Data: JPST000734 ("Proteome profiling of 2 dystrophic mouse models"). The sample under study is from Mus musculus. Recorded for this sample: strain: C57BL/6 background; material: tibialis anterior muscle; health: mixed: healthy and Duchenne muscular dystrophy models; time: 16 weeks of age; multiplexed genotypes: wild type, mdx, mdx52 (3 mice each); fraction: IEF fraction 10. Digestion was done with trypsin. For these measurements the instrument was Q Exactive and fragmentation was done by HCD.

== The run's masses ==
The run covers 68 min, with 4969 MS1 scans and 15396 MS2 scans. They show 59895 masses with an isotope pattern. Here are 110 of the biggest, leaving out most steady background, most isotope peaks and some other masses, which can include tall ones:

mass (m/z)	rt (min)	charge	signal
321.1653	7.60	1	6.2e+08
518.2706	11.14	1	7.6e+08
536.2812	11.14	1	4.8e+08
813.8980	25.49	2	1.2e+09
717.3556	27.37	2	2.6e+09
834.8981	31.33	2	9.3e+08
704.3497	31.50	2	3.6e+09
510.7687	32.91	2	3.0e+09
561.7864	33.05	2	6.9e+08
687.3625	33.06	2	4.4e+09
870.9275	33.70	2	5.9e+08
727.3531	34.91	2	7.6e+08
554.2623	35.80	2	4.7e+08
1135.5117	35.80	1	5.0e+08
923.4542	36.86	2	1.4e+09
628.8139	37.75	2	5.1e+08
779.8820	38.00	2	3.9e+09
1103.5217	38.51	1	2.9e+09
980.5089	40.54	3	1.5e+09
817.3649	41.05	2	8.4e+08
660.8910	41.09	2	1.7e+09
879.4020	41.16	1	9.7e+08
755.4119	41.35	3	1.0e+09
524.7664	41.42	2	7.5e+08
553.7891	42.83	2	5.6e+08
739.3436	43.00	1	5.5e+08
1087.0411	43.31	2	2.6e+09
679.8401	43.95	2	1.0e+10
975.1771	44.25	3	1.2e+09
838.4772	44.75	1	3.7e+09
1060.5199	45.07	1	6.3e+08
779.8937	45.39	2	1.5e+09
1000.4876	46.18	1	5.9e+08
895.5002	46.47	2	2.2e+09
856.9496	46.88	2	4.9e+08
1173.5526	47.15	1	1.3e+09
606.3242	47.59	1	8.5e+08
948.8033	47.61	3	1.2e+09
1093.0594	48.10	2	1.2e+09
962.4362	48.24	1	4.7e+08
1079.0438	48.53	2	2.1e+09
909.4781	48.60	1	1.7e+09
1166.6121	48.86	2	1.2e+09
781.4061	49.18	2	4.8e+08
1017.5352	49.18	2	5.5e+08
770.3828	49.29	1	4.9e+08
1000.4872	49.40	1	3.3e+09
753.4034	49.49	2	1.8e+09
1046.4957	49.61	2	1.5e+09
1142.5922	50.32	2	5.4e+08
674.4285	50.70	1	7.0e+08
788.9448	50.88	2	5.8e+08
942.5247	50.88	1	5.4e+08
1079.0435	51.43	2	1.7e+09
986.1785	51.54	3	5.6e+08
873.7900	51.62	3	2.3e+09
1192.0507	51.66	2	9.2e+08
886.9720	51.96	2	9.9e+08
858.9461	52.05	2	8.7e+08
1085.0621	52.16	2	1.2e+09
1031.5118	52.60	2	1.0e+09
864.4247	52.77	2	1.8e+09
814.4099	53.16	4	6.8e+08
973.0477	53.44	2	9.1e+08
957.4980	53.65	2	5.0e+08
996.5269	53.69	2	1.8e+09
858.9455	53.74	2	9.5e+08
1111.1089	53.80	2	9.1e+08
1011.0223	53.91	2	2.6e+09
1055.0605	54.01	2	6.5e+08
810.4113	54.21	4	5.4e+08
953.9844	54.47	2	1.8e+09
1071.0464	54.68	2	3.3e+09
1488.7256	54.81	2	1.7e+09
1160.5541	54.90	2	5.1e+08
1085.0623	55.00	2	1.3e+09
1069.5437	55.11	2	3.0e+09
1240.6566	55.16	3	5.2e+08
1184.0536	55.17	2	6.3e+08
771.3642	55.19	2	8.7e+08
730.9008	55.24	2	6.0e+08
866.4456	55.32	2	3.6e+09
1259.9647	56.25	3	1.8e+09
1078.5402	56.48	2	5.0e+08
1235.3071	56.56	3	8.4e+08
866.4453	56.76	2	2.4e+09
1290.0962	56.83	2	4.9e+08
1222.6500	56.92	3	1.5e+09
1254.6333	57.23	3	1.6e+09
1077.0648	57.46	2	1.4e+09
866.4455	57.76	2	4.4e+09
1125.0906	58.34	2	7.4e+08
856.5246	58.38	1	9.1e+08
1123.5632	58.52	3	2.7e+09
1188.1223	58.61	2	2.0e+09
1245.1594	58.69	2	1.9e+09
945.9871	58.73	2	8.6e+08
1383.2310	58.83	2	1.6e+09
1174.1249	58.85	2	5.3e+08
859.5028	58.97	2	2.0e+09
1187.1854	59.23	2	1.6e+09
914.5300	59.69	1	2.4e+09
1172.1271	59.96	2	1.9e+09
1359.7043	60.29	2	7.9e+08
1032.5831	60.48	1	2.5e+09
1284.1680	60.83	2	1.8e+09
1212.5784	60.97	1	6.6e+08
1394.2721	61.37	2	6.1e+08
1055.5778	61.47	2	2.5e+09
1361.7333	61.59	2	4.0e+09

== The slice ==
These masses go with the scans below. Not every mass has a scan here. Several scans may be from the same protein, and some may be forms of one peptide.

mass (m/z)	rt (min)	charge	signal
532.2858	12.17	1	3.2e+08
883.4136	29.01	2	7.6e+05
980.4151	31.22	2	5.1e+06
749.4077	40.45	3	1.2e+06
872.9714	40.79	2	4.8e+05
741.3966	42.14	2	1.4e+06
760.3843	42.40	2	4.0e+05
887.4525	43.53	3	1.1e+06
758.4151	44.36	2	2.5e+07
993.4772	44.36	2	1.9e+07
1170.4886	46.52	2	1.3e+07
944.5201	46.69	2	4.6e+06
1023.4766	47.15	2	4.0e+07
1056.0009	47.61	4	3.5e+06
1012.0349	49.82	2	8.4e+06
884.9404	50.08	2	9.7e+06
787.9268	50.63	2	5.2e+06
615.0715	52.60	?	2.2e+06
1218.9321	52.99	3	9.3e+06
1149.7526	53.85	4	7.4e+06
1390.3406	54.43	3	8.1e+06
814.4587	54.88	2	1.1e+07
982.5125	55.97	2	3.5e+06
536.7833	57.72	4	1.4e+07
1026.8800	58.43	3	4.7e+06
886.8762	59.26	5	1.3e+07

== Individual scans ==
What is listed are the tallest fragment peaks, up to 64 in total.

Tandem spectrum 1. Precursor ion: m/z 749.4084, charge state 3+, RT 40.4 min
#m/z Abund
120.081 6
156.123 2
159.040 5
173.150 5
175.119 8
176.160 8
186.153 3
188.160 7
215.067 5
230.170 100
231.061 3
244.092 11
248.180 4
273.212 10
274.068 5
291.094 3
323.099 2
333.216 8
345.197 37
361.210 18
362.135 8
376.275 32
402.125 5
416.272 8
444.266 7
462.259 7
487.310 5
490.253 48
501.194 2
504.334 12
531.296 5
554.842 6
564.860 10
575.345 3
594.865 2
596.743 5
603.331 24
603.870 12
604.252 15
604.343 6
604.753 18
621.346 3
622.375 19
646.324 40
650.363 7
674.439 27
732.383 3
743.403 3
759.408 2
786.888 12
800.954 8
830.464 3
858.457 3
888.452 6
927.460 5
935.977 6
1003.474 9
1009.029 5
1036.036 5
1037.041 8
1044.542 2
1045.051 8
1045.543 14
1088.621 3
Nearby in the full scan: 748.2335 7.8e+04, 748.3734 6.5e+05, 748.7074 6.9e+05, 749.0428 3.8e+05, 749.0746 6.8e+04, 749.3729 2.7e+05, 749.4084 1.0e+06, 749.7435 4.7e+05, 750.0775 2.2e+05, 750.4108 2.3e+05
Peak labels: 230.170 tag ion, 345.197 b1, 376.275 y1, 416.272 a2, 444.266 b2, 487.310 y2-NH3, 504.334 y2, 531.296 b3, 564.860 y6 2+, 622.375 y7 2+, 646.324 b4, 674.439 y4, 743.403 parent-H2O 3+, 759.408 b5, 786.888 b10 2+, 800.954 y10 2+, 858.457 y11 2+, 888.452 b6, 927.460 b13-NH3 2+, 935.977 b13 2+, 1003.474 b7
Best match: [+229.1629]-DVSDIEDDK[+229.1629]D[-18.0106]GIQK[+229.1629] [high, 85%]; or [+229.1629]-DVSDIEDD[-18.0106]K[+229.1629]DGIQK[+229.1629] [very low, 5%]
Too few site-determining ions to place the modification firmly.
Protein: Hexokinase-2 (Hk2, O08528)

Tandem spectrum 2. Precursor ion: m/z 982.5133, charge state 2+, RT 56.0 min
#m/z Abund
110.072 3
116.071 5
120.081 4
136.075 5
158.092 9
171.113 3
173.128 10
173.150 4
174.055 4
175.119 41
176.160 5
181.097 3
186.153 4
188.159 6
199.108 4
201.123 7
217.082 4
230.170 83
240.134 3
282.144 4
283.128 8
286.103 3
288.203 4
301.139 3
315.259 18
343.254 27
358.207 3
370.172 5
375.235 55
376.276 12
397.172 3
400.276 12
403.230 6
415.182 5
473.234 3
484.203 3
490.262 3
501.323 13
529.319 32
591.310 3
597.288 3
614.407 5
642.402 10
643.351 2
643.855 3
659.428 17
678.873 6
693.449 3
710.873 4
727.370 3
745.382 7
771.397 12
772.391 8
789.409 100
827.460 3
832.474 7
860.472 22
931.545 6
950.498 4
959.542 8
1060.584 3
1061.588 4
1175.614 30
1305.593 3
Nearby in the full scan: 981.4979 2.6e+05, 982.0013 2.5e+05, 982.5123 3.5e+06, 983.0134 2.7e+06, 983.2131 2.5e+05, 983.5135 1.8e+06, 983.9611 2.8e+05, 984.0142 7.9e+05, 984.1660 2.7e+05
Peak labels: 158.092 y1-NH3, 171.113 internal-PT-CO, 173.128 internal-VT-CO, 175.119 y1, 181.097 internal-PT-H2O, 199.108 internal-PT, 201.123 internal-VT, 217.082 internal-TD, 230.170 tag ion, 288.203 y2, 315.259 a1, 343.254 b1, 358.207 y3-NH3, 375.235 y3, 400.276 b2, 415.182 internal-TDPT, 473.234 y4-NH3, 490.262 y4, 501.323 a3, 529.319 b3, 591.310 y5, 614.407 a4, 642.402 b4, 771.397 y7-H2O, 789.409 y7, 832.474 a5, 860.472 b5, 931.545 a6, 959.542 b6, 1060.584 b7, 1061.588 b7 iso1, 1175.614 b8, 1305.593 y11-NH3
Best match: [+229.1629]-LGELW[+31.9898]VTDPTTDSLR [high, 90%]
Protein: Tenascin XB (Tnxb, A0A5F8MPH8)

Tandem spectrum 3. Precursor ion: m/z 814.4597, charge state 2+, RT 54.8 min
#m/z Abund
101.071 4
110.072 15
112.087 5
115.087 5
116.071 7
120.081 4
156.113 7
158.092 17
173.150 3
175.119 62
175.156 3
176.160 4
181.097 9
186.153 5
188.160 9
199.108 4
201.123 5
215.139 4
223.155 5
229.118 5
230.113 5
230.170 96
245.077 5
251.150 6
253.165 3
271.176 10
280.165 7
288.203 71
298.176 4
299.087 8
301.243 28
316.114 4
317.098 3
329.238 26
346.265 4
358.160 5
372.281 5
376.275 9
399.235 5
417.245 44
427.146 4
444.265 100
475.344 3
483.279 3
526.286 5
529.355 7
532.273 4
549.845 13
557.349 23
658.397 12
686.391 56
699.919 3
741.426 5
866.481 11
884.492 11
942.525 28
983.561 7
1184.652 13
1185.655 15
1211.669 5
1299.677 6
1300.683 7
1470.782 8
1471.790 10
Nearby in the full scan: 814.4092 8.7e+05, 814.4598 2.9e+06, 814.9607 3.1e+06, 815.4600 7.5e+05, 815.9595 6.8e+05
Peak labels: 112.087 imm(R-NH3), 158.092 y1-NH3, 175.119 y1, 181.097 internal-PT-H2O, 199.108 internal-PT, 201.123 internal-TV, 229.118 internal-DL, 230.170 tag ion, 245.077 internal-DE, 271.176 y2-NH3, 280.165 internal-PTV-H2O, 288.203 y2, 298.176 internal-PTV, 301.243 a1, 329.238 b1, 358.160 internal-DLE, 399.235 y3-H2O, 417.245 y3, 444.265 b2, 526.286 internal-PTVID, 529.355 a3, 532.273 y4, 557.349 b3, 658.397 a4, 686.391 b4, 866.481 b6-H2O, 884.492 b6, 942.525 y8, 983.561 b7, 1184.652 y10, 1185.655 y10 iso1, 1211.669 b9, 1299.677 y11, 1300.683 y11 iso1
Best match: [+229.1629]-VDLEPTVIDEIR [very high, 99%]
Protein: Tubulin alpha-4A chain (Tuba4a, P68368)

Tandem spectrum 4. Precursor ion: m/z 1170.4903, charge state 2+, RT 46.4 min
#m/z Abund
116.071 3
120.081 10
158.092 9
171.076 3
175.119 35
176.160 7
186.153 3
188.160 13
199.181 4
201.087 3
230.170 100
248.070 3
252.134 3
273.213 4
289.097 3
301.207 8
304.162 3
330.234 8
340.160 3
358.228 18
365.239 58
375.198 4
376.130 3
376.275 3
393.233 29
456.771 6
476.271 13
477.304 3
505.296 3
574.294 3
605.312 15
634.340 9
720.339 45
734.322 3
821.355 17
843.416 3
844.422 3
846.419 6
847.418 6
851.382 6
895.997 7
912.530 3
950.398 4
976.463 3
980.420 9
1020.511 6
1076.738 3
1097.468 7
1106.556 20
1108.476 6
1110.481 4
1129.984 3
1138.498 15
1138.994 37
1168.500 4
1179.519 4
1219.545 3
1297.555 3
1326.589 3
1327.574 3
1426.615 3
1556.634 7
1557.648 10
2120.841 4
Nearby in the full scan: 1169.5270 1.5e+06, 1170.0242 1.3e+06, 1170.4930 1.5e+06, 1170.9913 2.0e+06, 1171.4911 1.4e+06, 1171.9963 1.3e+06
Peak labels: 120.081 imm(F), 158.092 y1-NH3, 175.119 y1, 230.170 tag ion, 304.162 y2, 365.239 a1, 375.198 y3, 376.130 internal-SC[+57.0215]Q, 393.233 b1, 476.271 b2-CH4SO, 574.294 y5, 605.312 b3-CH4SO, 720.339 b4-CH4SO, 734.322 y6, 821.355 y7, 851.382 b5-CH4SO, 950.398 y8, 980.420 b6-CH4SO, 1097.468 y9, 1108.476 b7-CH4SO, 1138.498 parent-CH4SO 2+, 1138.994 parent-CH4SO 2+ iso1, 1168.500 y10, 1179.519 b8-CH4SO, 1326.589 b9-CH4SO, 1556.634 y13, 1557.648 y13 iso1
Best match: [+229.1629]-YM[+15.9949]EDMEQAFESC[+57.0215]QAAER [moderate, 75%]; or [+229.1629]-YMEDM[+15.9949]EQAFESC[+57.0215]QAAER [very low, 20%]
Too few site-determining ions to place the modification firmly.
Protein: Protein kinase C and casein kinase II substrate protein 3 (Pacsin3, Q99JB8)

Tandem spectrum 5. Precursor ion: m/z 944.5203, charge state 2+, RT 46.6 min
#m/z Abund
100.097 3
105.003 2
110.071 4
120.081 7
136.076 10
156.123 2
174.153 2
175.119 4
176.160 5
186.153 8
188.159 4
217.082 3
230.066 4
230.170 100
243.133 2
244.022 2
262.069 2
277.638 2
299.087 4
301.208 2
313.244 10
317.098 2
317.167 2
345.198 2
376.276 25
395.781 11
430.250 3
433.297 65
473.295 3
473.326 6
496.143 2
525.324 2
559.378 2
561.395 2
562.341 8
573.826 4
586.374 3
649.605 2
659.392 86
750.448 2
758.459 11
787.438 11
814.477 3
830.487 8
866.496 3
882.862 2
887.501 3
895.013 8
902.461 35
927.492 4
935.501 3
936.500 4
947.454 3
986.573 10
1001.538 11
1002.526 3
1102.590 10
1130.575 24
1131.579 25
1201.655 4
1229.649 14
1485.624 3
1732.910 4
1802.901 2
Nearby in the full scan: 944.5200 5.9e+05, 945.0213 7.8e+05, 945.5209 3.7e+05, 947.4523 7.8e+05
Peak labels: 230.170 tag ion, 376.276 y1, 433.297 y2, 562.341 y3, 659.392 y4, 758.459 y5, 787.438 b4, 887.501 y6, 902.461 b5, 986.573 y7, 1001.538 b6, 1130.575 b7, 1131.579 b7 iso1, 1201.655 a8, 1229.649 b8
Best match: [+229.1629]-ESLK[+100.0160]DVEVPEGK[+229.1629] [high, 90%]
Protein: Obscurin (Obscn, A2AAJ9)

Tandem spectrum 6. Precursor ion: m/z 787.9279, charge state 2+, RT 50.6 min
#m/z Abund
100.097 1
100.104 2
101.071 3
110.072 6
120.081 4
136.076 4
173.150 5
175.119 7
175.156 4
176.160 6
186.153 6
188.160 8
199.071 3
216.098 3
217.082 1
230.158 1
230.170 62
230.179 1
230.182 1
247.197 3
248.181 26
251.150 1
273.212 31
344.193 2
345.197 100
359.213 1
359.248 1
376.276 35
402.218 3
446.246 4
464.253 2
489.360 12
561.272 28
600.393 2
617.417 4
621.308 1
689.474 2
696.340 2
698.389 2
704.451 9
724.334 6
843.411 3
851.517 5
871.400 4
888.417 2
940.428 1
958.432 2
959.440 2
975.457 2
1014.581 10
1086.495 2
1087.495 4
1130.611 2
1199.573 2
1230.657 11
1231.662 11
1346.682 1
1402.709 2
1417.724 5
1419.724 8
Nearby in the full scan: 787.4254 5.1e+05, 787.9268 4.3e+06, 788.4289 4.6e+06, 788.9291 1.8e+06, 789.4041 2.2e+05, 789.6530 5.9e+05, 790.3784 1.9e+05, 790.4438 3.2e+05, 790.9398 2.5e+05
Peak labels: 101.071 imm(Q), 120.081 imm(F), 136.076 imm(Y), 199.071 internal-TD-H2O, 216.098 internal-SQ, 217.082 internal-TD, 230.170 tag ion, 345.197 b1, 359.248 y1-NH3, 376.276 y1, 446.246 b2, 489.360 y2, 561.272 b3, 600.393 y3-NH3, 617.417 y3, 696.340 a4, 704.451 y4, 724.334 b4, 843.411 a5, 851.517 y5, 871.400 b5, 940.428 b6-H2O, 958.432 b6, 959.440 b6 iso1, 1014.581 y6, 1086.495 b7, 1199.573 b8, 1230.657 y8, 1231.662 y8 iso1
Best match: [+229.1629]-N[+0.9840]TDYFSQLK[+229.1629] [very high, 99%]
Protein: Cytosolic 5'-nucleotidase 3A (Nt5c3a, Q9D020)

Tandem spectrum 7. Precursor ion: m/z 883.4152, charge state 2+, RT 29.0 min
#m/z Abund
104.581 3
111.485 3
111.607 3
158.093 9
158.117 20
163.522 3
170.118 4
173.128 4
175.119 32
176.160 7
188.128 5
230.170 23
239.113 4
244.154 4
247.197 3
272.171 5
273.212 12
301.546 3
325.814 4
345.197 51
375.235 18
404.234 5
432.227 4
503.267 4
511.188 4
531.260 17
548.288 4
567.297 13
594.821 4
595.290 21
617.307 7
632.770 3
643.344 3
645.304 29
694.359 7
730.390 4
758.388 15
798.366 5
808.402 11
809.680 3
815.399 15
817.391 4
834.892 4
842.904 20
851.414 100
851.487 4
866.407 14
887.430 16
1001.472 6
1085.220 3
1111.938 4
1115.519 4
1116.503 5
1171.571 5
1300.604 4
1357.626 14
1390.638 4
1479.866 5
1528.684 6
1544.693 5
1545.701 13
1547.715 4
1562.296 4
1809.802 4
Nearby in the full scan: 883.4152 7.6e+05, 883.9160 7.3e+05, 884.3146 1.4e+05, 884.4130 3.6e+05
Peak labels: 158.093 y1-NH3, 175.119 y1, 230.170 tag ion, 345.197 b1, 375.235 y3, 503.267 a3, 531.260 b3, 617.307 a4, 645.304 b4, 730.390 a5, 758.388 b5, 815.399 y7-CH4SO, 851.414 parent-CH4SO 2+, 887.430 b6, 1001.472 b7, 1115.519 b8, 1171.571 y10-CH4SO, 1300.604 y11-CH4SO, 1357.626 y12-CH4SO
Best match: [+229.1629]-DGENLENNM[+15.9949]ESLR [very high, 99%]
Protein: Ras GTPase-activating protein 3 (Rasa3, Q60790)

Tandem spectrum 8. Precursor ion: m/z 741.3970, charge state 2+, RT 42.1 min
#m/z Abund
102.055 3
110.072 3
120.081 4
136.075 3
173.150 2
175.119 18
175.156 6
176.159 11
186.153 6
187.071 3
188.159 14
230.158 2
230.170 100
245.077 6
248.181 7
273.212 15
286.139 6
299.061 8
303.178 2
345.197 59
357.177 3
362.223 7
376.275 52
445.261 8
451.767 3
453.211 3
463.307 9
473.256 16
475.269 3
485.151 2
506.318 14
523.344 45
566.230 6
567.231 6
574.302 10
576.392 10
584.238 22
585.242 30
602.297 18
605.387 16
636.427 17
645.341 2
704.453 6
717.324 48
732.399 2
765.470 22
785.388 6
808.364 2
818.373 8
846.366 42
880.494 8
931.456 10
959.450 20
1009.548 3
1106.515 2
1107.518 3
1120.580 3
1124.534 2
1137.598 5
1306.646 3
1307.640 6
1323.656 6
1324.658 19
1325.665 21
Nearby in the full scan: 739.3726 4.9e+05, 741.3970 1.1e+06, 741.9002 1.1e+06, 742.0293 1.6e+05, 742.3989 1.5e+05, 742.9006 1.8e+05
Peak labels: 102.055 imm(E), 120.081 imm(F), 230.170 tag ion, 245.077 internal-ED, 345.197 b1, 376.275 y1, 445.261 a2, 473.256 b2, 506.318 y2-NH3, 523.344 y2, 574.302 a3, 602.297 b3, 636.427 y3, 717.324 b4, 732.399 parent-H2O 2+, 765.470 y4, 818.373 a5, 846.366 b5, 880.494 y5, 931.456 a6, 959.450 b6, 1009.548 y6, 1106.515 b7, 1120.580 y7-NH3, 1137.598 y7
Best match: [+229.1629]-DQEDEIFK[+229.1629] [very high, 99%]
Protein: LysM and putative peptidoglycan-binding domain-containing protein 1 (Lysmd1, Q9D0E3)

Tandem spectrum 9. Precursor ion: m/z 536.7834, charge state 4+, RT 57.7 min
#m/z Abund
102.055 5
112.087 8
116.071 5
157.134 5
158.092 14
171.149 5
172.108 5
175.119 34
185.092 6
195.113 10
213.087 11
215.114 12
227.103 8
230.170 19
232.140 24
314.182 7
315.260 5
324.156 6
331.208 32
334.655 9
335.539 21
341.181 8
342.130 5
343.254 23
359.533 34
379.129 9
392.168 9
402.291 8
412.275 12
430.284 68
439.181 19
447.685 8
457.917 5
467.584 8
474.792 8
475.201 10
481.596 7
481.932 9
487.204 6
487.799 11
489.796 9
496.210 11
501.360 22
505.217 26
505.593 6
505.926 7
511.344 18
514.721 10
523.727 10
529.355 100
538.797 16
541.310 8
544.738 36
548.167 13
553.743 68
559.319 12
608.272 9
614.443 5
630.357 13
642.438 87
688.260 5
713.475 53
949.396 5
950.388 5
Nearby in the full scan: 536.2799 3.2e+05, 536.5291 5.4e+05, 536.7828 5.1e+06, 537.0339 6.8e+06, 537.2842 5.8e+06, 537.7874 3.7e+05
Peak labels: 102.055 imm(E), 112.087 imm(R-NH3), 158.092 y1-NH3, 175.119 y1, 185.092 internal-PD-CO, 195.113 internal-PP, 213.087 internal-PD, 215.114 y2-NH3, 227.103 internal-PE, 230.170 tag ion, 232.140 y2, 314.182 y3-NH3, 315.260 a1, 324.156 internal-PPE, 331.208 y3, 343.254 b1, 392.168 y7 2+, 402.291 a2, 412.275 b2-H2O, 430.284 b2, 439.181 internal-DPPE, 447.685 y8-H2O 2+, 496.210 y9-H2O 2+, 501.360 a3, 505.217 y9 2+, 511.344 b3-H2O, 529.355 b3, 541.310 y5-H2O, 544.738 y10-H2O 2+, 548.167 internal-PPED[+37.9469]A, 553.743 y10 2+, 559.319 y5, 614.443 a4, 630.357 y6, 642.438 b4, 713.475 b5
Best match: [+229.1629]-LSVLALPDPPEDAEVVGR + a calcium ion in place of two protons (+37.947 Da) (site open) [high, 90%]
Protein: Obscurin (Obscn, A2AAJ9)

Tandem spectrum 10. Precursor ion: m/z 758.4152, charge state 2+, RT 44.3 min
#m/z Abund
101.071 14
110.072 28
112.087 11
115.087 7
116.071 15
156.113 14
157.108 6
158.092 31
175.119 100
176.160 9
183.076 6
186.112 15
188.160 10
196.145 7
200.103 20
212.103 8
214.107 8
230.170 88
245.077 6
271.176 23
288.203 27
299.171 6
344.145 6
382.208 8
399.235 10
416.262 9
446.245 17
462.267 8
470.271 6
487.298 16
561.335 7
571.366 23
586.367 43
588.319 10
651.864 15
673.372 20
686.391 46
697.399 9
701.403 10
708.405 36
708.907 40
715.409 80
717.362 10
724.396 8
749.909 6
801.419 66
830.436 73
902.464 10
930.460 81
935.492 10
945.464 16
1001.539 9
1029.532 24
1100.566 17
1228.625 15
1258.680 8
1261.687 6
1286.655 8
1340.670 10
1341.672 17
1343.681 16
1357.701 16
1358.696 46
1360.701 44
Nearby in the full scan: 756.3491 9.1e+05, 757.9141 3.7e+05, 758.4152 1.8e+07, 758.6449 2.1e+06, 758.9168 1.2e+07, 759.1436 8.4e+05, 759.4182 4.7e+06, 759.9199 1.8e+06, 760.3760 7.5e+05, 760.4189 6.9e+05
Peak labels: 101.071 imm(Q), 112.087 imm(R-NH3), 157.108 y1-H2O, 158.092 y1-NH3, 175.119 y1, 200.103 internal-AQ, 230.170 tag ion, 245.077 internal-DE, 271.176 y2-NH3, 288.203 y2, 299.171 internal-VAQ, 344.145 internal-K[+100.0160]D, 399.235 y3-NH3, 416.262 y3, 470.271 y4-NH3, 487.298 y4, 571.366 b2, 586.367 y5, 686.391 b3, 697.399 y6-H2O, 715.409 y6, 801.419 b4, 830.436 y7, 902.464 a5, 930.460 b5, 945.464 y8, 1001.539 a6, 1029.532 b6, 1100.566 b7, 1228.625 b8
Best match: [+229.1629]-LK[+100.0160]DDEVAQLR [high, 90%]
Protein: L-lactate dehydrogenase B chain (Ldhb, P16125)

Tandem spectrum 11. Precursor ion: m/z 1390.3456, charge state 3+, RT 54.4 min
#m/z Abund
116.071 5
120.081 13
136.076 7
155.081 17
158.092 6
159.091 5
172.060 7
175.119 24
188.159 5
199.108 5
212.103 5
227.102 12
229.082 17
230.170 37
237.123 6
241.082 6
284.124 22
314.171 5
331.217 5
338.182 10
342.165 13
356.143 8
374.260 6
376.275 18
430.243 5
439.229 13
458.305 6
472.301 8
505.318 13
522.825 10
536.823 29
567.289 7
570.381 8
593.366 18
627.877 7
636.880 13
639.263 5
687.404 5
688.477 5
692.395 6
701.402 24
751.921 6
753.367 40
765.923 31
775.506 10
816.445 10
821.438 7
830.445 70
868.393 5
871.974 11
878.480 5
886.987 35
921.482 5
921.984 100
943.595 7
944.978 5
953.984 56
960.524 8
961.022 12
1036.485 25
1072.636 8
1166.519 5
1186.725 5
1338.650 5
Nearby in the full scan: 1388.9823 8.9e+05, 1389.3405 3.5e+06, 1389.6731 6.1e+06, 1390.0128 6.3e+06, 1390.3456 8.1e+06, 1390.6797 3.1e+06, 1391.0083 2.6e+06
Peak labels: 120.081 imm(F), 136.076 imm(Y), 155.081 internal-GP, 158.092 y1-NH3, 159.091 imm(W), 175.119 y1, 199.108 internal-EP-CO, 212.103 internal-GPG, 227.102 internal-EP, 230.170 tag ion, 284.124 internal-EGP, 314.171 internal-AEL, 331.217 b1, 338.182 y2, 356.143 internal-EPE, 439.229 y3, 472.301 b5 2+, 536.823 b6 2+, 567.289 y4, 593.366 b7 2+, 627.877 b8-H2O 2+, 636.880 b8 2+, 639.263 internal-PGEPEE, 688.477 b2, 692.395 b9-H2O 2+, 701.402 b9 2+, 753.367 y5, 765.923 b10 2+, 775.506 b3, 821.438 b11-H2O 2+, 830.445 b11 2+, 868.393 y6, 878.480 b12-NH3 2+, 886.987 b12 2+, 943.595 b5, 960.524 b13 2+, 961.022 b13 2+ iso1, 1036.485 y8, 1072.636 b6
Best match: [+229.1629]-TK[+229.1629]SPAELSEEELFLSADEGPGEPEEPADWQTYR selected as M+3 [very high, 99%]
Protein: Obscurin (Obscn, A2AAJ9)

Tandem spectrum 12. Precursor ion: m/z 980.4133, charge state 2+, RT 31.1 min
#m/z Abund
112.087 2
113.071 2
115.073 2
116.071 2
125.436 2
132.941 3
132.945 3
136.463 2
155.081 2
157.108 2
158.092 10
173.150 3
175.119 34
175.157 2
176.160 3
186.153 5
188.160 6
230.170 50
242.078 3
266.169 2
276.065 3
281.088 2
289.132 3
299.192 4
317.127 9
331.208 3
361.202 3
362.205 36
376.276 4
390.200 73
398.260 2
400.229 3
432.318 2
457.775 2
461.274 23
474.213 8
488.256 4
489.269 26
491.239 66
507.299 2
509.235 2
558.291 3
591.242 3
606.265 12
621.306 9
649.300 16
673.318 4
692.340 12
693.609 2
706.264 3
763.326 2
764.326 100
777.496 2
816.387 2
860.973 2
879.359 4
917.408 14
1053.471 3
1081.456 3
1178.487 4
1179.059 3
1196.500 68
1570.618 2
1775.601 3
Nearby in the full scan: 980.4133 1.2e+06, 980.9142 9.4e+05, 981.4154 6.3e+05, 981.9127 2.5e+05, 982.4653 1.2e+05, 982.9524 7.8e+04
Peak labels: 112.087 imm(R-NH3), 155.081 internal-PG, 157.108 y1-H2O, 158.092 y1-NH3, 175.119 y1, 230.170 tag ion, 276.065 internal-C[+57.0215]D, 317.127 internal-C[+57.0215]GV, 331.208 y3, 362.205 a1, 390.200 b1, 461.274 a2, 474.213 y4-NH3, 489.269 b2, 491.239 y4, 591.242 internal-PGYSGE, 606.265 y5, 621.306 a3, 649.300 b3, 764.326 b4, 879.359 y8, 1053.471 a7, 1081.456 b7, 1178.487 y11-H2O, 1196.500 y11, 1570.618 y14
Best match: [+229.1629]-C[+57.0215]VC[+57.0215]DPGYSGEDC[+57.0215]GVR [very high, 99%]
Protein: Tenascin XB (Tnxb, A0A5F8MPH8)

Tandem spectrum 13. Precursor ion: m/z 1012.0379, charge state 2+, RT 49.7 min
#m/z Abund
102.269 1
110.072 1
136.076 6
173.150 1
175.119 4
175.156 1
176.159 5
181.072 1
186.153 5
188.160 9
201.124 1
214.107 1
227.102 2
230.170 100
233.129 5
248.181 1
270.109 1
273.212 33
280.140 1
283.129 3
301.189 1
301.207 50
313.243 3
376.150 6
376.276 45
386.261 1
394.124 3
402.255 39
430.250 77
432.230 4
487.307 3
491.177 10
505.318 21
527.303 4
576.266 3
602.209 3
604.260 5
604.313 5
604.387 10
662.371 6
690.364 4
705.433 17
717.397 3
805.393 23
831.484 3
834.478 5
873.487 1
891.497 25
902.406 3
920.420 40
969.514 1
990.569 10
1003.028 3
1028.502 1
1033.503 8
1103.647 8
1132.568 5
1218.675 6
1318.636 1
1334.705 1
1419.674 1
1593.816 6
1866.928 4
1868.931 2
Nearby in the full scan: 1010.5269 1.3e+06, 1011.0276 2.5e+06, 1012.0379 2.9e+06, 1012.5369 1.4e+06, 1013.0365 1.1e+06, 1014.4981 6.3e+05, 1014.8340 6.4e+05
Peak labels: 136.076 imm(Y), 201.124 internal-TV, 227.102 internal-EP, 230.170 tag ion, 273.212 a1, 301.207 b1, 376.150 internal-PYD, 376.276 y1, 394.124 internal-YDD, 402.255 a2, 430.250 b2, 487.307 y2-H2O, 491.177 internal-PYDD, 505.318 y2, 527.303 b3, 604.260 internal-PYDDI, 604.387 y3, 662.371 a4, 690.364 b4, 705.433 y4, 805.393 b5, 834.478 y5, 873.487 y6-H2O, 891.497 y6, 902.406 b6-H2O, 920.420 b6, 990.569 y7, 1003.028 parent-H2O 2+, 1033.503 b7, 1103.647 y8, 1132.568 b8, 1218.675 y9, 1318.636 b10, 1419.674 b11, 1593.816 y12
Best match: [+229.1629]-AEPYDDIVGETVEK[+229.1629] [very high, 99%]
Protein: Microtubule-associated protein 4 (Map4, P27546)

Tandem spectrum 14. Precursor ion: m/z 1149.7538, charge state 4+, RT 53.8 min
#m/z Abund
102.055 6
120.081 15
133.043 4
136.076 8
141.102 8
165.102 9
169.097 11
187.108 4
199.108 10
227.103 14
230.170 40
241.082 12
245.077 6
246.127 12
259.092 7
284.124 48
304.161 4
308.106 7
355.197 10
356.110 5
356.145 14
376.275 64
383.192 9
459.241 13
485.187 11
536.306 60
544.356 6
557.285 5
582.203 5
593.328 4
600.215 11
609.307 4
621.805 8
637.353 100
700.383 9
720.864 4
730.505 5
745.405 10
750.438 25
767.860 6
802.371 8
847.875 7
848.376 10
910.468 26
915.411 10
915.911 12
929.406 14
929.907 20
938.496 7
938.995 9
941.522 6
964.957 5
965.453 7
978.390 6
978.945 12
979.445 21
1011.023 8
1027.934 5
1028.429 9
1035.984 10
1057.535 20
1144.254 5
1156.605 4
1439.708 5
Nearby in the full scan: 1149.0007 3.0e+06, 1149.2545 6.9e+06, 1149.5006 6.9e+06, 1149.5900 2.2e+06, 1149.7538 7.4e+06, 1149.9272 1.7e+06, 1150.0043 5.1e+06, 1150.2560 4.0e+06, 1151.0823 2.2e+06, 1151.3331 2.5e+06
Peak labels: none
Best match: unknown

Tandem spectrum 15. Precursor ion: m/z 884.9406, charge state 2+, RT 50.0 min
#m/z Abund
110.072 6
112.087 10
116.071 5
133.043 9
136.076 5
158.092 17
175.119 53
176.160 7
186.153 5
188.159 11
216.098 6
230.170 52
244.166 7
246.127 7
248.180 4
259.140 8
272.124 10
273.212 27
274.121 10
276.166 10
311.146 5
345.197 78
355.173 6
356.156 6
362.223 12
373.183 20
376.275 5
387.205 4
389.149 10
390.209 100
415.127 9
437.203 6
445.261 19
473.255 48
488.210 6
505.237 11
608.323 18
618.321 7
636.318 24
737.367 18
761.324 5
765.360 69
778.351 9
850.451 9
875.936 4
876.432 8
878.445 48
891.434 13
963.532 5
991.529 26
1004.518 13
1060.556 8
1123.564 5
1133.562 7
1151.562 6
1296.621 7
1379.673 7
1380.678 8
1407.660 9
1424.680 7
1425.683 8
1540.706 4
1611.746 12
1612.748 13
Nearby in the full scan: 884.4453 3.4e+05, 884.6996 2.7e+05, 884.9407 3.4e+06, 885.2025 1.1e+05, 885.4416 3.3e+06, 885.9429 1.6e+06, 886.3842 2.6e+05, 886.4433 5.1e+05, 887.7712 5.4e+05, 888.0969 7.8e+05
Peak labels: 112.087 imm(R-NH3), 133.043 imm(C(cam)), 136.076 imm(Y), 158.092 y1-NH3, 175.119 y1, 216.098 internal-NT, 230.170 tag ion, 246.127 internal-LC[+57.0215]-CO, 259.140 y2-NH3, 274.121 internal-LC[+57.0215], 276.166 y2, 345.197 b1, 373.183 y3-NH3, 387.205 internal-LLC[+57.0215], 389.149 internal-C[+57.0215]LD, 390.209 y3, 445.261 a2, 473.255 b2, 488.210 y4-NH3, 505.237 y4, 608.323 a3, 618.321 y5, 636.318 b3, 737.367 a4, 761.324 y6-NH3, 765.360 b4, 778.351 y6, 850.451 a5, 875.936 parent-H2O 2+, 876.432 parent-NH3 2+, 878.445 b5, 891.434 y7, 963.532 a6, 991.529 b6, 1004.518 y8, 1123.564 a7, 1133.562 y9, 1151.562 b7, 1296.621 y10, 1379.673 b9, 1380.678 b9 iso1, 1407.660 y11-NH3, 1424.680 y11, 1425.683 y11 iso1
Best match: [+229.1629]-DQYELLC[+57.0215]LDNTR [very high, 99%]
Protein: Serotransferrin (Tf, Q921I1)

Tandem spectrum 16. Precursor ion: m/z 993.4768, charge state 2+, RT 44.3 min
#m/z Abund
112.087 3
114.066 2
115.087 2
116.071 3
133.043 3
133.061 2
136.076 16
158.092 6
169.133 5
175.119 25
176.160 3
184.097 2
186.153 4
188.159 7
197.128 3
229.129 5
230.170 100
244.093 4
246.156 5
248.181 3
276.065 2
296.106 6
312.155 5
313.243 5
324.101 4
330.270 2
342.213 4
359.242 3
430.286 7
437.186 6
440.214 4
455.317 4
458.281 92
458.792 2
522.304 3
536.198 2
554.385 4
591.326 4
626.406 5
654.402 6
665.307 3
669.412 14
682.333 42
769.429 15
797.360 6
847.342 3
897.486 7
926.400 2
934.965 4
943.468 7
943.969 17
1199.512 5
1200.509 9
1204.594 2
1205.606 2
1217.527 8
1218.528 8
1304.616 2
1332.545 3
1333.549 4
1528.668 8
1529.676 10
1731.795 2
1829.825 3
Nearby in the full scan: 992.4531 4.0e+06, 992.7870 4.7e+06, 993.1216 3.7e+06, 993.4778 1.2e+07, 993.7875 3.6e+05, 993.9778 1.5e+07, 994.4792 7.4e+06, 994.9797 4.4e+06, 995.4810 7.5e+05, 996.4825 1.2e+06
Peak labels: 112.087 imm(R-NH3), 133.043 imm(C(cam)), 136.076 imm(Y), 158.092 y1-NH3, 169.133 internal-PV-CO, 175.119 y1, 197.128 internal-PV, 229.129 y2-NH3, 230.170 tag ion, 244.093 internal-DQ, 246.156 y2, 276.065 internal-DC[+57.0215], 296.106 internal-C[+57.0215]Y-CO, 312.155 internal-PVD, 324.101 internal-C[+57.0215]Y, 342.213 y3-NH3, 359.242 y3, 430.286 a1, 437.186 internal-C[+57.0215]YL, 440.214 internal-PVDQ, 458.281 b1, 522.304 y4, 536.198 internal-DQYE, 626.406 a3, 654.402 b3, 665.307 y5-NH3, 682.333 y5, 769.429 b4, 797.360 y6, 897.486 b5, 926.400 y7, 1199.512 y9-H2O, 1217.527 y9, 1218.528 y9 iso1, 1304.616 b8, 1332.545 y10, 1528.668 y12, 1529.676 y12 iso1
Best match: [+229.1629]-K[+100.0160]PVDQYEDC[+57.0215]YLAR [high, 90%]
Protein: Serotransferrin (Tf, Q921I1)

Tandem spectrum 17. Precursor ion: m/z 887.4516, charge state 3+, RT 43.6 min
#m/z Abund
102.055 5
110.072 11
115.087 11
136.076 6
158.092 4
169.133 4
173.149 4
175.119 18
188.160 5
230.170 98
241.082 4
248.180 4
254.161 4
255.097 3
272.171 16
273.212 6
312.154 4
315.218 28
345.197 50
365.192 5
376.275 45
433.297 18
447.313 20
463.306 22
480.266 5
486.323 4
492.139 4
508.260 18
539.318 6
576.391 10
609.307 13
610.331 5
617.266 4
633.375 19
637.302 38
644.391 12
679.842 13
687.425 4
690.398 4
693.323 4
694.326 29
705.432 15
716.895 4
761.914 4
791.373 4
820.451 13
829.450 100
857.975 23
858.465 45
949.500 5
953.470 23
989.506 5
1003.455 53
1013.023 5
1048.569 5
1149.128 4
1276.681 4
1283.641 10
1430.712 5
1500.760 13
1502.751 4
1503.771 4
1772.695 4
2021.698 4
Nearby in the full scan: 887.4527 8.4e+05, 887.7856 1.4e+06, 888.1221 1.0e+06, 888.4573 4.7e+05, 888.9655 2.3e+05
Peak labels: 102.055 imm(E), 136.076 imm(Y), 230.170 tag ion, 345.197 b1, 376.275 y1, 463.306 y2, 480.266 a2, 508.260 b2, 576.391 y3, 609.307 a3, 610.331 internal-PQRVE, 637.302 b3, 687.425 y4-H2O, 694.326 b4, 705.432 y4, 716.895 y10 2+, 791.373 b5, 829.450 y12 2+, 949.500 y6, 1003.455 b7, 1048.569 y7, 1276.681 y9
Best match: [+229.1629]-DYQ[+0.9840]GPPDPQRVEVEDEISK[+229.1629] [very high, 99%]
Protein: Myomesin-3 (Myom3, A2ABU4)

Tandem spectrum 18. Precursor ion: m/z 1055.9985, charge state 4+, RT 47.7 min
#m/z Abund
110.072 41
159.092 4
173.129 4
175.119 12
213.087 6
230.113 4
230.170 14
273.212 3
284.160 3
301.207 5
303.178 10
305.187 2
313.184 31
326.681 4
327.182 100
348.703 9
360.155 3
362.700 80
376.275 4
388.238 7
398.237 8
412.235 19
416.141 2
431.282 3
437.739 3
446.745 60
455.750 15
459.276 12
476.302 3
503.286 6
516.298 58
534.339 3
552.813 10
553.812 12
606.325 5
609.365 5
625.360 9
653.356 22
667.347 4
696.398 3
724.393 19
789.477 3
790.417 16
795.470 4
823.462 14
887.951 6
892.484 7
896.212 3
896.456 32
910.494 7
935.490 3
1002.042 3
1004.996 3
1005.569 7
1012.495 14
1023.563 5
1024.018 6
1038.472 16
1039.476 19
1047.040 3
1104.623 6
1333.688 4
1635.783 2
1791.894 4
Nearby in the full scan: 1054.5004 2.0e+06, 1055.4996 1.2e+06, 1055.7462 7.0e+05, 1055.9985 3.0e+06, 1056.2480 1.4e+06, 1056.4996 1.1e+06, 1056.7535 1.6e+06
Peak labels: 110.072 imm(H), 159.092 imm(W), 175.119 y1, 213.087 internal-DP, 230.113 internal-TQ, 230.170 tag ion, 273.212 a1, 301.207 b1, 303.178 y2, 327.182 b5 2+, 360.155 internal-PDF, 362.700 b6 2+, 388.238 b2, 412.235 b7 2+, 416.141 internal-QDDG, 431.282 a3, 446.745 b8-H2O 2+, 455.750 b8 2+, 459.276 b3, 516.298 b4, 552.813 y7 2+, 553.812 b10-H2O 2+, 625.360 a5, 653.356 b5, 667.347 y9 2+, 696.398 a6, 724.393 b6, 789.477 y4, 790.417 y11 2+, 795.470 a7, 823.462 b7, 887.951 y13-NH3 2+, 892.484 b8-H2O, 896.456 y13 2+, 910.494 b8, 1104.623 y7, 1333.688 y9, 1791.894 y13
Best match: [+229.1629]-ASAGHAVSITQDDGGADDWETDPDFVNDVSEK[+229.1629]EQR selected as M+1 [very high, 98%]
Protein: Src substrate cortactin (Cttn, Q60598)

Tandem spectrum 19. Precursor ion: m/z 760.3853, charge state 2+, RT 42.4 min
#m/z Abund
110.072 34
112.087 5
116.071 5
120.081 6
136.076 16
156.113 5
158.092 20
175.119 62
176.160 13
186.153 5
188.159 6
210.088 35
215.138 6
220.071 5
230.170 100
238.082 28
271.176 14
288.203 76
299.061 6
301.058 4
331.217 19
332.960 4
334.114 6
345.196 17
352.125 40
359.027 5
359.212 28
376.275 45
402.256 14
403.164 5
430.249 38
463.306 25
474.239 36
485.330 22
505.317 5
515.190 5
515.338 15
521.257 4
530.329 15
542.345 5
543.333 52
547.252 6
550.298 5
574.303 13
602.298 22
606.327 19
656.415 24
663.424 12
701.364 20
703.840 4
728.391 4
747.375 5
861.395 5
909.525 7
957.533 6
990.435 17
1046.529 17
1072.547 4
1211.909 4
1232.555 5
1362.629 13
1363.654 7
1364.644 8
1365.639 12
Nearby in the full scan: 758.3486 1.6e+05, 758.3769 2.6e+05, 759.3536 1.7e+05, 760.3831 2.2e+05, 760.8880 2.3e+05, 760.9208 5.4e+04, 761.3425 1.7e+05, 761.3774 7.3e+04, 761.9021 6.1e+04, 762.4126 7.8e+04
Peak labels: 112.087 imm(R-NH3), 158.092 y1-NH3, 175.119 y1, 230.170 tag ion, 271.176 y2-NH3, 288.203 y2, 331.217 a1, 359.212 b1, 403.164 internal-C[+57.0215]EL, 474.239 b2, 530.329 y4, 574.303 a4, 602.298 b4, 701.364 b5, 861.395 b6, 990.435 b7, 1046.529 y9, 1232.555 b9
Best match: [+229.1629]-Q[+0.9840]DGAVC[+57.0215]ELEIR [very high, 99%]
Protein: Obscurin (Obscn, A2AAJ9)

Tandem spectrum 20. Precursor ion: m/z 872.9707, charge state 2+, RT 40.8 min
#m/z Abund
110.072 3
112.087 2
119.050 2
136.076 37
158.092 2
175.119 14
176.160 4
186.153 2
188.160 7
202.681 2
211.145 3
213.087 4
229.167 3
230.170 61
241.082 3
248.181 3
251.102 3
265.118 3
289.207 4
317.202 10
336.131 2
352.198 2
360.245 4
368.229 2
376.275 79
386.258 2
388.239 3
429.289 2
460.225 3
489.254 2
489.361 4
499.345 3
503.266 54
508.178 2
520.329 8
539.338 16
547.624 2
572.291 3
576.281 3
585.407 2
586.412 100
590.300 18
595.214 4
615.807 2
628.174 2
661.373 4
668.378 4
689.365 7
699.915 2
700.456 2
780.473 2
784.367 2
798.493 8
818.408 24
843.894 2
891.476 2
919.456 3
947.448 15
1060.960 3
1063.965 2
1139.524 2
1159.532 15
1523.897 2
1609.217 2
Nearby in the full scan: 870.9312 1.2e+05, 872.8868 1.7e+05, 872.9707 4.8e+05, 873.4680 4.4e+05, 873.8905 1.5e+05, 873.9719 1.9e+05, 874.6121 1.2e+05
Peak labels: 211.145 internal-PL, 213.087 internal-PD, 230.170 tag ion, 289.207 a1, 317.202 b1, 360.245 a2, 376.275 y1, 388.239 b2, 489.361 y2, 503.266 b3, 572.291 b4-H2O, 586.412 y3, 590.300 b4, 661.373 a5, 689.365 b5, 798.493 y5, 818.408 b6, 919.456 a7, 947.448 b7, 1159.532 b9
Best match: [+229.1629]-SADSVEEPDPLK[+229.1629] [very high, 99%]
Protein: Junctional cadherin 5-associated protein (Jcad, Q5DTX6)

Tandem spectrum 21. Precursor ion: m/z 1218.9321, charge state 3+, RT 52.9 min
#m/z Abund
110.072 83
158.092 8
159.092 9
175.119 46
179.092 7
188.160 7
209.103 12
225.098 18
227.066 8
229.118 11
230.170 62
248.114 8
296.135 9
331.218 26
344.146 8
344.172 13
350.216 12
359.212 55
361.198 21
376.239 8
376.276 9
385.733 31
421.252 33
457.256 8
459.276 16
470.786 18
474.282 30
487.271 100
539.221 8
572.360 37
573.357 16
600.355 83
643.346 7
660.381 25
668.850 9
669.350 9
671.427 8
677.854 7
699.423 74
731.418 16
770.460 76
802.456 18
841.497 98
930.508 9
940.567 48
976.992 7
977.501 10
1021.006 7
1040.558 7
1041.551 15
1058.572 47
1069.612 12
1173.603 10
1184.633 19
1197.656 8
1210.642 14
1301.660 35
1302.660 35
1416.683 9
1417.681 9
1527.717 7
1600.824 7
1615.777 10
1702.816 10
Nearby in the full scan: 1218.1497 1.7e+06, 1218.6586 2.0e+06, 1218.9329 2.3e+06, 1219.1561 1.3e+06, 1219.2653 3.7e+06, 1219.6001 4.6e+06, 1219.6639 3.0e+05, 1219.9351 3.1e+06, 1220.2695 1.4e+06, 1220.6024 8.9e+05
Peak labels: 110.072 imm(H), 158.092 y1-NH3, 159.092 imm(W), 175.119 y1, 209.103 internal-AH, 225.098 internal-HS, 229.118 internal-VE, 230.170 tag ion, 296.135 internal-SAH, 331.218 a1, 344.146 internal-VED, 344.172 y2-NH3, 359.212 b1, 361.198 y2, 457.256 y3-NH3, 459.276 a2, 474.282 y3, 487.271 b2, 572.360 a3, 600.355 b3, 660.381 y5, 671.427 a4, 699.423 b4, 731.418 y6, 770.460 b5, 802.456 y7, 841.497 b6, 930.508 y8, 940.567 b7, 976.992 b17 2+, 977.501 b17 2+ iso1, 1040.558 y9-H2O, 1041.551 y9-NH3, 1058.572 y9, 1069.612 b8, 1173.603 y10, 1184.633 b9, 1301.660 y12, 1302.660 y12 iso1, 1416.683 y13, 1417.681 y13 iso1, 1527.717 y14-NH3, 1600.824 b13, 1615.777 y15, 1702.816 y16
Best match: [+229.1629]-EQIVAAVEDTSVEGSAHSAQDGADQQAASVLWR [very high, 99%]
Protein: Obscurin (Obscn, A2AAJ9)

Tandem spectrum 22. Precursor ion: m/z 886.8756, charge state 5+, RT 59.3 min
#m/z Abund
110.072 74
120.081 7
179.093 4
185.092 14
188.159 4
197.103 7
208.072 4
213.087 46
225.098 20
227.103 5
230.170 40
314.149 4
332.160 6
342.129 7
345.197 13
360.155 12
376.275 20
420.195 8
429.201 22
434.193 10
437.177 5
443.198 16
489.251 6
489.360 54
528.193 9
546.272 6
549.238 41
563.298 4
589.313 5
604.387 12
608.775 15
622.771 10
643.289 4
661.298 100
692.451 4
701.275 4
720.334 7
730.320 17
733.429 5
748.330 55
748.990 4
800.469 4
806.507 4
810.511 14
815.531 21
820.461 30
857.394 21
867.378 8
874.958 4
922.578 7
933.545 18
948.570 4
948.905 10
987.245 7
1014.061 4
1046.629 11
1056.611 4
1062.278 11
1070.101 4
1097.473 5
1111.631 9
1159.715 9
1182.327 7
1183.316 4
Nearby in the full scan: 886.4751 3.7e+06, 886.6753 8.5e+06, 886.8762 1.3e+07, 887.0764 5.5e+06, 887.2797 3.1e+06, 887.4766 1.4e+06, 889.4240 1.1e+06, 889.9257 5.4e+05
Peak labels: 110.072 imm(H), 120.081 imm(F), 185.092 internal-PD-CO, 197.103 internal-SH-CO, 213.087 internal-PD, 225.098 internal-SH, 227.103 internal-PE, 230.170 tag ion, 342.129 internal-PED, 345.197 b1, 360.155 internal-PDF, 376.275 y1, 434.193 b7-H2O 2+, 437.177 internal-DSHP, 443.198 b7 2+, 489.251 b3, 489.360 y2, 528.193 internal-PEDAD, 546.272 b4, 549.238 b9 2+, 604.387 y3, 622.771 b10 2+, 643.289 b5-H2O, 661.298 b5, 701.275 internal-PDFPED, 720.334 a6, 730.320 b6-H2O, 733.429 y4, 748.330 b6, 810.511 y15 3+, 815.531 y10 2+, 820.461 y5, 867.378 b7-H2O, 922.578 y12 2+, 933.545 y6, 948.570 y19 3+, 948.905 y19 3+ iso1, 1046.629 y7, 1062.278 y22 3+, 1097.473 b9, 1159.715 y8
Best match: [+229.1629]-DGSGDSHPDFPEDADIDLK[+229.1629]DVDK[+229.1629]ILLISEDLK[+229.1629] selected as M+2 [very high, 99%]
Protein: Peptidyl-prolyl cis-trans isomerase D (Ppid, Q9CR16)

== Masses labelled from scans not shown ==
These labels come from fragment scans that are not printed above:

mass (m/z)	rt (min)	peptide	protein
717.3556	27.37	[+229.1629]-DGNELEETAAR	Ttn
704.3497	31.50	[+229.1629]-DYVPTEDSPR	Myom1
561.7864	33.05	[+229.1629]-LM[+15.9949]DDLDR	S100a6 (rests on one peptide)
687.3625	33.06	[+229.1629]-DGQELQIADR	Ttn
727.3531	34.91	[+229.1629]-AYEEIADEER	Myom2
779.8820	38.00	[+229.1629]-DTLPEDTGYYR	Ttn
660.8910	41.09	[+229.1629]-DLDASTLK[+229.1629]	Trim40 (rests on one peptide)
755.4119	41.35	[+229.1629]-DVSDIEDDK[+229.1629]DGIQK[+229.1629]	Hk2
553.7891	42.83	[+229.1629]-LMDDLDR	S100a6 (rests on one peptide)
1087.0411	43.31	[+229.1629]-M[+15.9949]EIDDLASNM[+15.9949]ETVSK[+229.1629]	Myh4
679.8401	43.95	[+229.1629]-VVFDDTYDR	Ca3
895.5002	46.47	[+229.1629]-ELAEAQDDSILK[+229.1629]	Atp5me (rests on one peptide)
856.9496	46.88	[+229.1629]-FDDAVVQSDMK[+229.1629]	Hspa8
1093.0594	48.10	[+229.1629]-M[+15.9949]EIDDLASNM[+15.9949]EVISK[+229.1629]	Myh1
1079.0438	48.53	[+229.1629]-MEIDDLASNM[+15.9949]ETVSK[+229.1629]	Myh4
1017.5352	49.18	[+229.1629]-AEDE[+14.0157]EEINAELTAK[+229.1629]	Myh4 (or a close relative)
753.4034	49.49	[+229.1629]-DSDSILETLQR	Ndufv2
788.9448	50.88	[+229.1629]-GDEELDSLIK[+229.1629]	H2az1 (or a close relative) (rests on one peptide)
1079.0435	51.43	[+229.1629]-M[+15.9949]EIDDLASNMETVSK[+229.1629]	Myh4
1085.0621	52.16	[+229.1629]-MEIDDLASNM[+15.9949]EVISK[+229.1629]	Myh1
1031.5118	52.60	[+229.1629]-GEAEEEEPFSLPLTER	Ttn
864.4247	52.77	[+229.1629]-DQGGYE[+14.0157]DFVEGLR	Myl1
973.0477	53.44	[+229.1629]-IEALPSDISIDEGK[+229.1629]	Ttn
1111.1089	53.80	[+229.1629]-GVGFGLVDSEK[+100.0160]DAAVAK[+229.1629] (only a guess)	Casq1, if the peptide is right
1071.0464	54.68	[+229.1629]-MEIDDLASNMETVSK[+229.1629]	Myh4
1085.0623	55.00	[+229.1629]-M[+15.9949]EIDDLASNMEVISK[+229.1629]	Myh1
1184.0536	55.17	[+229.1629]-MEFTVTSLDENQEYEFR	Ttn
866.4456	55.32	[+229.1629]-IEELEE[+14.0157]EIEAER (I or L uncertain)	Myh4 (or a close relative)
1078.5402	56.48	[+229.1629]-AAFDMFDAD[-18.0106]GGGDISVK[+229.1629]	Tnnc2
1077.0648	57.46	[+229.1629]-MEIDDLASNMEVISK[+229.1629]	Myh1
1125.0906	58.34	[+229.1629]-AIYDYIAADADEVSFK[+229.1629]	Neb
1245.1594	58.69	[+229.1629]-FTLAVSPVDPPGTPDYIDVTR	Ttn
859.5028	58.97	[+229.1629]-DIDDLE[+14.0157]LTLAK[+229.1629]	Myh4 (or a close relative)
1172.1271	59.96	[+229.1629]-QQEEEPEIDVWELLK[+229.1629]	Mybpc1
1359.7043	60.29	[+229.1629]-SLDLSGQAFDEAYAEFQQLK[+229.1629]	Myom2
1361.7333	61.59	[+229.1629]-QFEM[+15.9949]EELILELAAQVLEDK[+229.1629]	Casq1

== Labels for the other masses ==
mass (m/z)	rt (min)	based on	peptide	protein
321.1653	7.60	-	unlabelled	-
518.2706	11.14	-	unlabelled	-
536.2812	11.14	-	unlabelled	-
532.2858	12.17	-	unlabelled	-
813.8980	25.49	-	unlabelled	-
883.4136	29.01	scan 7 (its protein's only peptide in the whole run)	[+229.1629]-DGENLENNM[+15.9949]ESLR	Rasa3 (rests on one peptide)
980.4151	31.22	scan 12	[+229.1629]-C[+57.0215]VC[+57.0215]DPGYSGEDC[+57.0215]GVR	Tnxb
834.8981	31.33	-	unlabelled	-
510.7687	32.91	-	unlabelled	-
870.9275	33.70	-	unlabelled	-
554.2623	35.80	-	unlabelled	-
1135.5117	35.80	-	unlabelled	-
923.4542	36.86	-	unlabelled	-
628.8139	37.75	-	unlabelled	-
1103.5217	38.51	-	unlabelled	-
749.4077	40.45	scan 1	[+229.1629]-DVSDIEDDK[+229.1629]D[-18.0106]GIQK[+229.1629] (site uncertain)	Hk2
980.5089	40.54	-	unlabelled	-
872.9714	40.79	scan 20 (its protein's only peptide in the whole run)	[+229.1629]-SADSVEEPDPLK[+229.1629]	Jcad (rests on one peptide)
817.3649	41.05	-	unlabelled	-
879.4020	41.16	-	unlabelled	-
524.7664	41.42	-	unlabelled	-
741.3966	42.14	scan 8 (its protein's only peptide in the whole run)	[+229.1629]-DQEDEIFK[+229.1629]	Lysmd1 (rests on one peptide)
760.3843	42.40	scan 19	[+229.1629]-Q[+0.9840]DGAVC[+57.0215]ELEIR	Obscn
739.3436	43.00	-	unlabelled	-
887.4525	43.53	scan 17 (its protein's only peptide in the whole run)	[+229.1629]-DYQ[+0.9840]GPPDPQRVEVEDEISK[+229.1629]	Myom3 (rests on one peptide)
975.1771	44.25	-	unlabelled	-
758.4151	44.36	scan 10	[+229.1629]-LK[+100.0160]DDEVAQLR	Ldhb
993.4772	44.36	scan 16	[+229.1629]-K[+100.0160]PVDQYEDC[+57.0215]YLAR	Tf
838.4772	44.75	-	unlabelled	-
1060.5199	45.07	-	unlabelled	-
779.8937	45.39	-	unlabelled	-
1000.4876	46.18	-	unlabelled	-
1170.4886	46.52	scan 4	[+229.1629]-YM[+15.9949]EDMEQAFESC[+57.0215]QAAER (site uncertain)	Pacsin3
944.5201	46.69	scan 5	[+229.1629]-ESLK[+100.0160]DVEVPEGK[+229.1629]	Obscn
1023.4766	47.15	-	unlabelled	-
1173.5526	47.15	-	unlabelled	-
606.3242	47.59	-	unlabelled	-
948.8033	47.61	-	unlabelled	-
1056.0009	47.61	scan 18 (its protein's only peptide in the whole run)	[+229.1629]-ASAGHAVSITQDDGGADDWETDPDFVNDVSEK[+229.1629]EQR selected as M+1	Cttn (rests on one peptide)
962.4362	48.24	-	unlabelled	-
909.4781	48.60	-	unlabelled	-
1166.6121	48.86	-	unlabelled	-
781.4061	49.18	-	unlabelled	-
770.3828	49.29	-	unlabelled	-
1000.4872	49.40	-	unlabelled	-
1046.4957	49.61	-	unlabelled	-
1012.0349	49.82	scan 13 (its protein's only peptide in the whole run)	[+229.1629]-AEPYDDIVGETVEK[+229.1629]	Map4 (rests on one peptide)
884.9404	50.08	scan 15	[+229.1629]-DQYELLC[+57.0215]LDNTR	Tf
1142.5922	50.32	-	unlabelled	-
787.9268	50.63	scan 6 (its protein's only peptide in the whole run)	[+229.1629]-N[+0.9840]TDYFSQLK[+229.1629]	Nt5c3a (rests on one peptide)
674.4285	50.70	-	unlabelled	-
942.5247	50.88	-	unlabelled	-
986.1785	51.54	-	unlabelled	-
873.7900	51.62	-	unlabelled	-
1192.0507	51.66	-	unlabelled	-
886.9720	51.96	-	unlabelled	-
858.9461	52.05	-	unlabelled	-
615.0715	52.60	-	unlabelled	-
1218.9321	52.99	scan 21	[+229.1629]-EQIVAAVEDTSVEGSAHSAQDGADQQAASVLWR	Obscn
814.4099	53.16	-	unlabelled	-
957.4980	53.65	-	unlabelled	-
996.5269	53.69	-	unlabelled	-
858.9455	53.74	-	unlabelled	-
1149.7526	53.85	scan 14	unlabelled	-
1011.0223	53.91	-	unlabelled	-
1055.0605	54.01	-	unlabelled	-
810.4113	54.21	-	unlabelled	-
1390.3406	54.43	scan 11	[+229.1629]-TK[+229.1629]SPAELSEEELFLSADEGPGEPEEPADWQTYR selected as M+3	Obscn
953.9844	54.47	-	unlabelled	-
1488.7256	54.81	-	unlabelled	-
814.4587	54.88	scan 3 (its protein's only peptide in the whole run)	[+229.1629]-VDLEPTVIDEIR	Tuba4a (rests on one peptide)
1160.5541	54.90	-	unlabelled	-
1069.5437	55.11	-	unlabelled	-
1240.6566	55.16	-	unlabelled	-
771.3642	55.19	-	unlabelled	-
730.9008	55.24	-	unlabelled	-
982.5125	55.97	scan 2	[+229.1629]-LGELW[+31.9898]VTDPTTDSLR	Tnxb
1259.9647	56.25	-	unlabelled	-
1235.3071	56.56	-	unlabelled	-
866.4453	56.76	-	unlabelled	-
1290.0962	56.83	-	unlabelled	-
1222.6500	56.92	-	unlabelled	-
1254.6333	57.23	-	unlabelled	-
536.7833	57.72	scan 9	[+229.1629]-LSVLALPDPPEDAEVVGR, carrying a calcium ion in place of two protons (+37.947 Da) at an undetermined site	Obscn
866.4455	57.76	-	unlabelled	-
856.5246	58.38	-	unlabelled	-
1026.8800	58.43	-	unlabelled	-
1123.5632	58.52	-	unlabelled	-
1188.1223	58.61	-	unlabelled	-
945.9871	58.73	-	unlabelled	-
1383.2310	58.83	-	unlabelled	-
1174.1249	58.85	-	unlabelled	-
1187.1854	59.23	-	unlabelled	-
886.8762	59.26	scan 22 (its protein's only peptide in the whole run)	[+229.1629]-DGSGDSHPDFPEDADIDLK[+229.1629]DVDK[+229.1629]ILLISEDLK[+229.1629] selected as M+2	Ppid (rests on one peptide)
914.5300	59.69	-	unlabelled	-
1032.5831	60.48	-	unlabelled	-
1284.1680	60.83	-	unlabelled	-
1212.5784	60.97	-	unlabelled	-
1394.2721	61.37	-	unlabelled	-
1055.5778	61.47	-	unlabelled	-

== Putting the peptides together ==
- Scans 2 and 12: 2 peptides of Tenascin XB (Tnxb, A0A5F8MPH8). These scans cover residues 251-265 and 2000-2014 of its 4356 residues.
- Scans 5, 9, 11, 19 and 21: 5 peptides of Obscurin (Obscn, A2AAJ9). These scans cover residues 3621-3632, 4795-4805, 5463-5480, 5969-6001 and 7162-7194 of its 8886 residues.
- Scans 15 and 16: 2 peptides of Serotransferrin (Tf, Q921I1). These scans cover residues 240-264 of its 697 residues.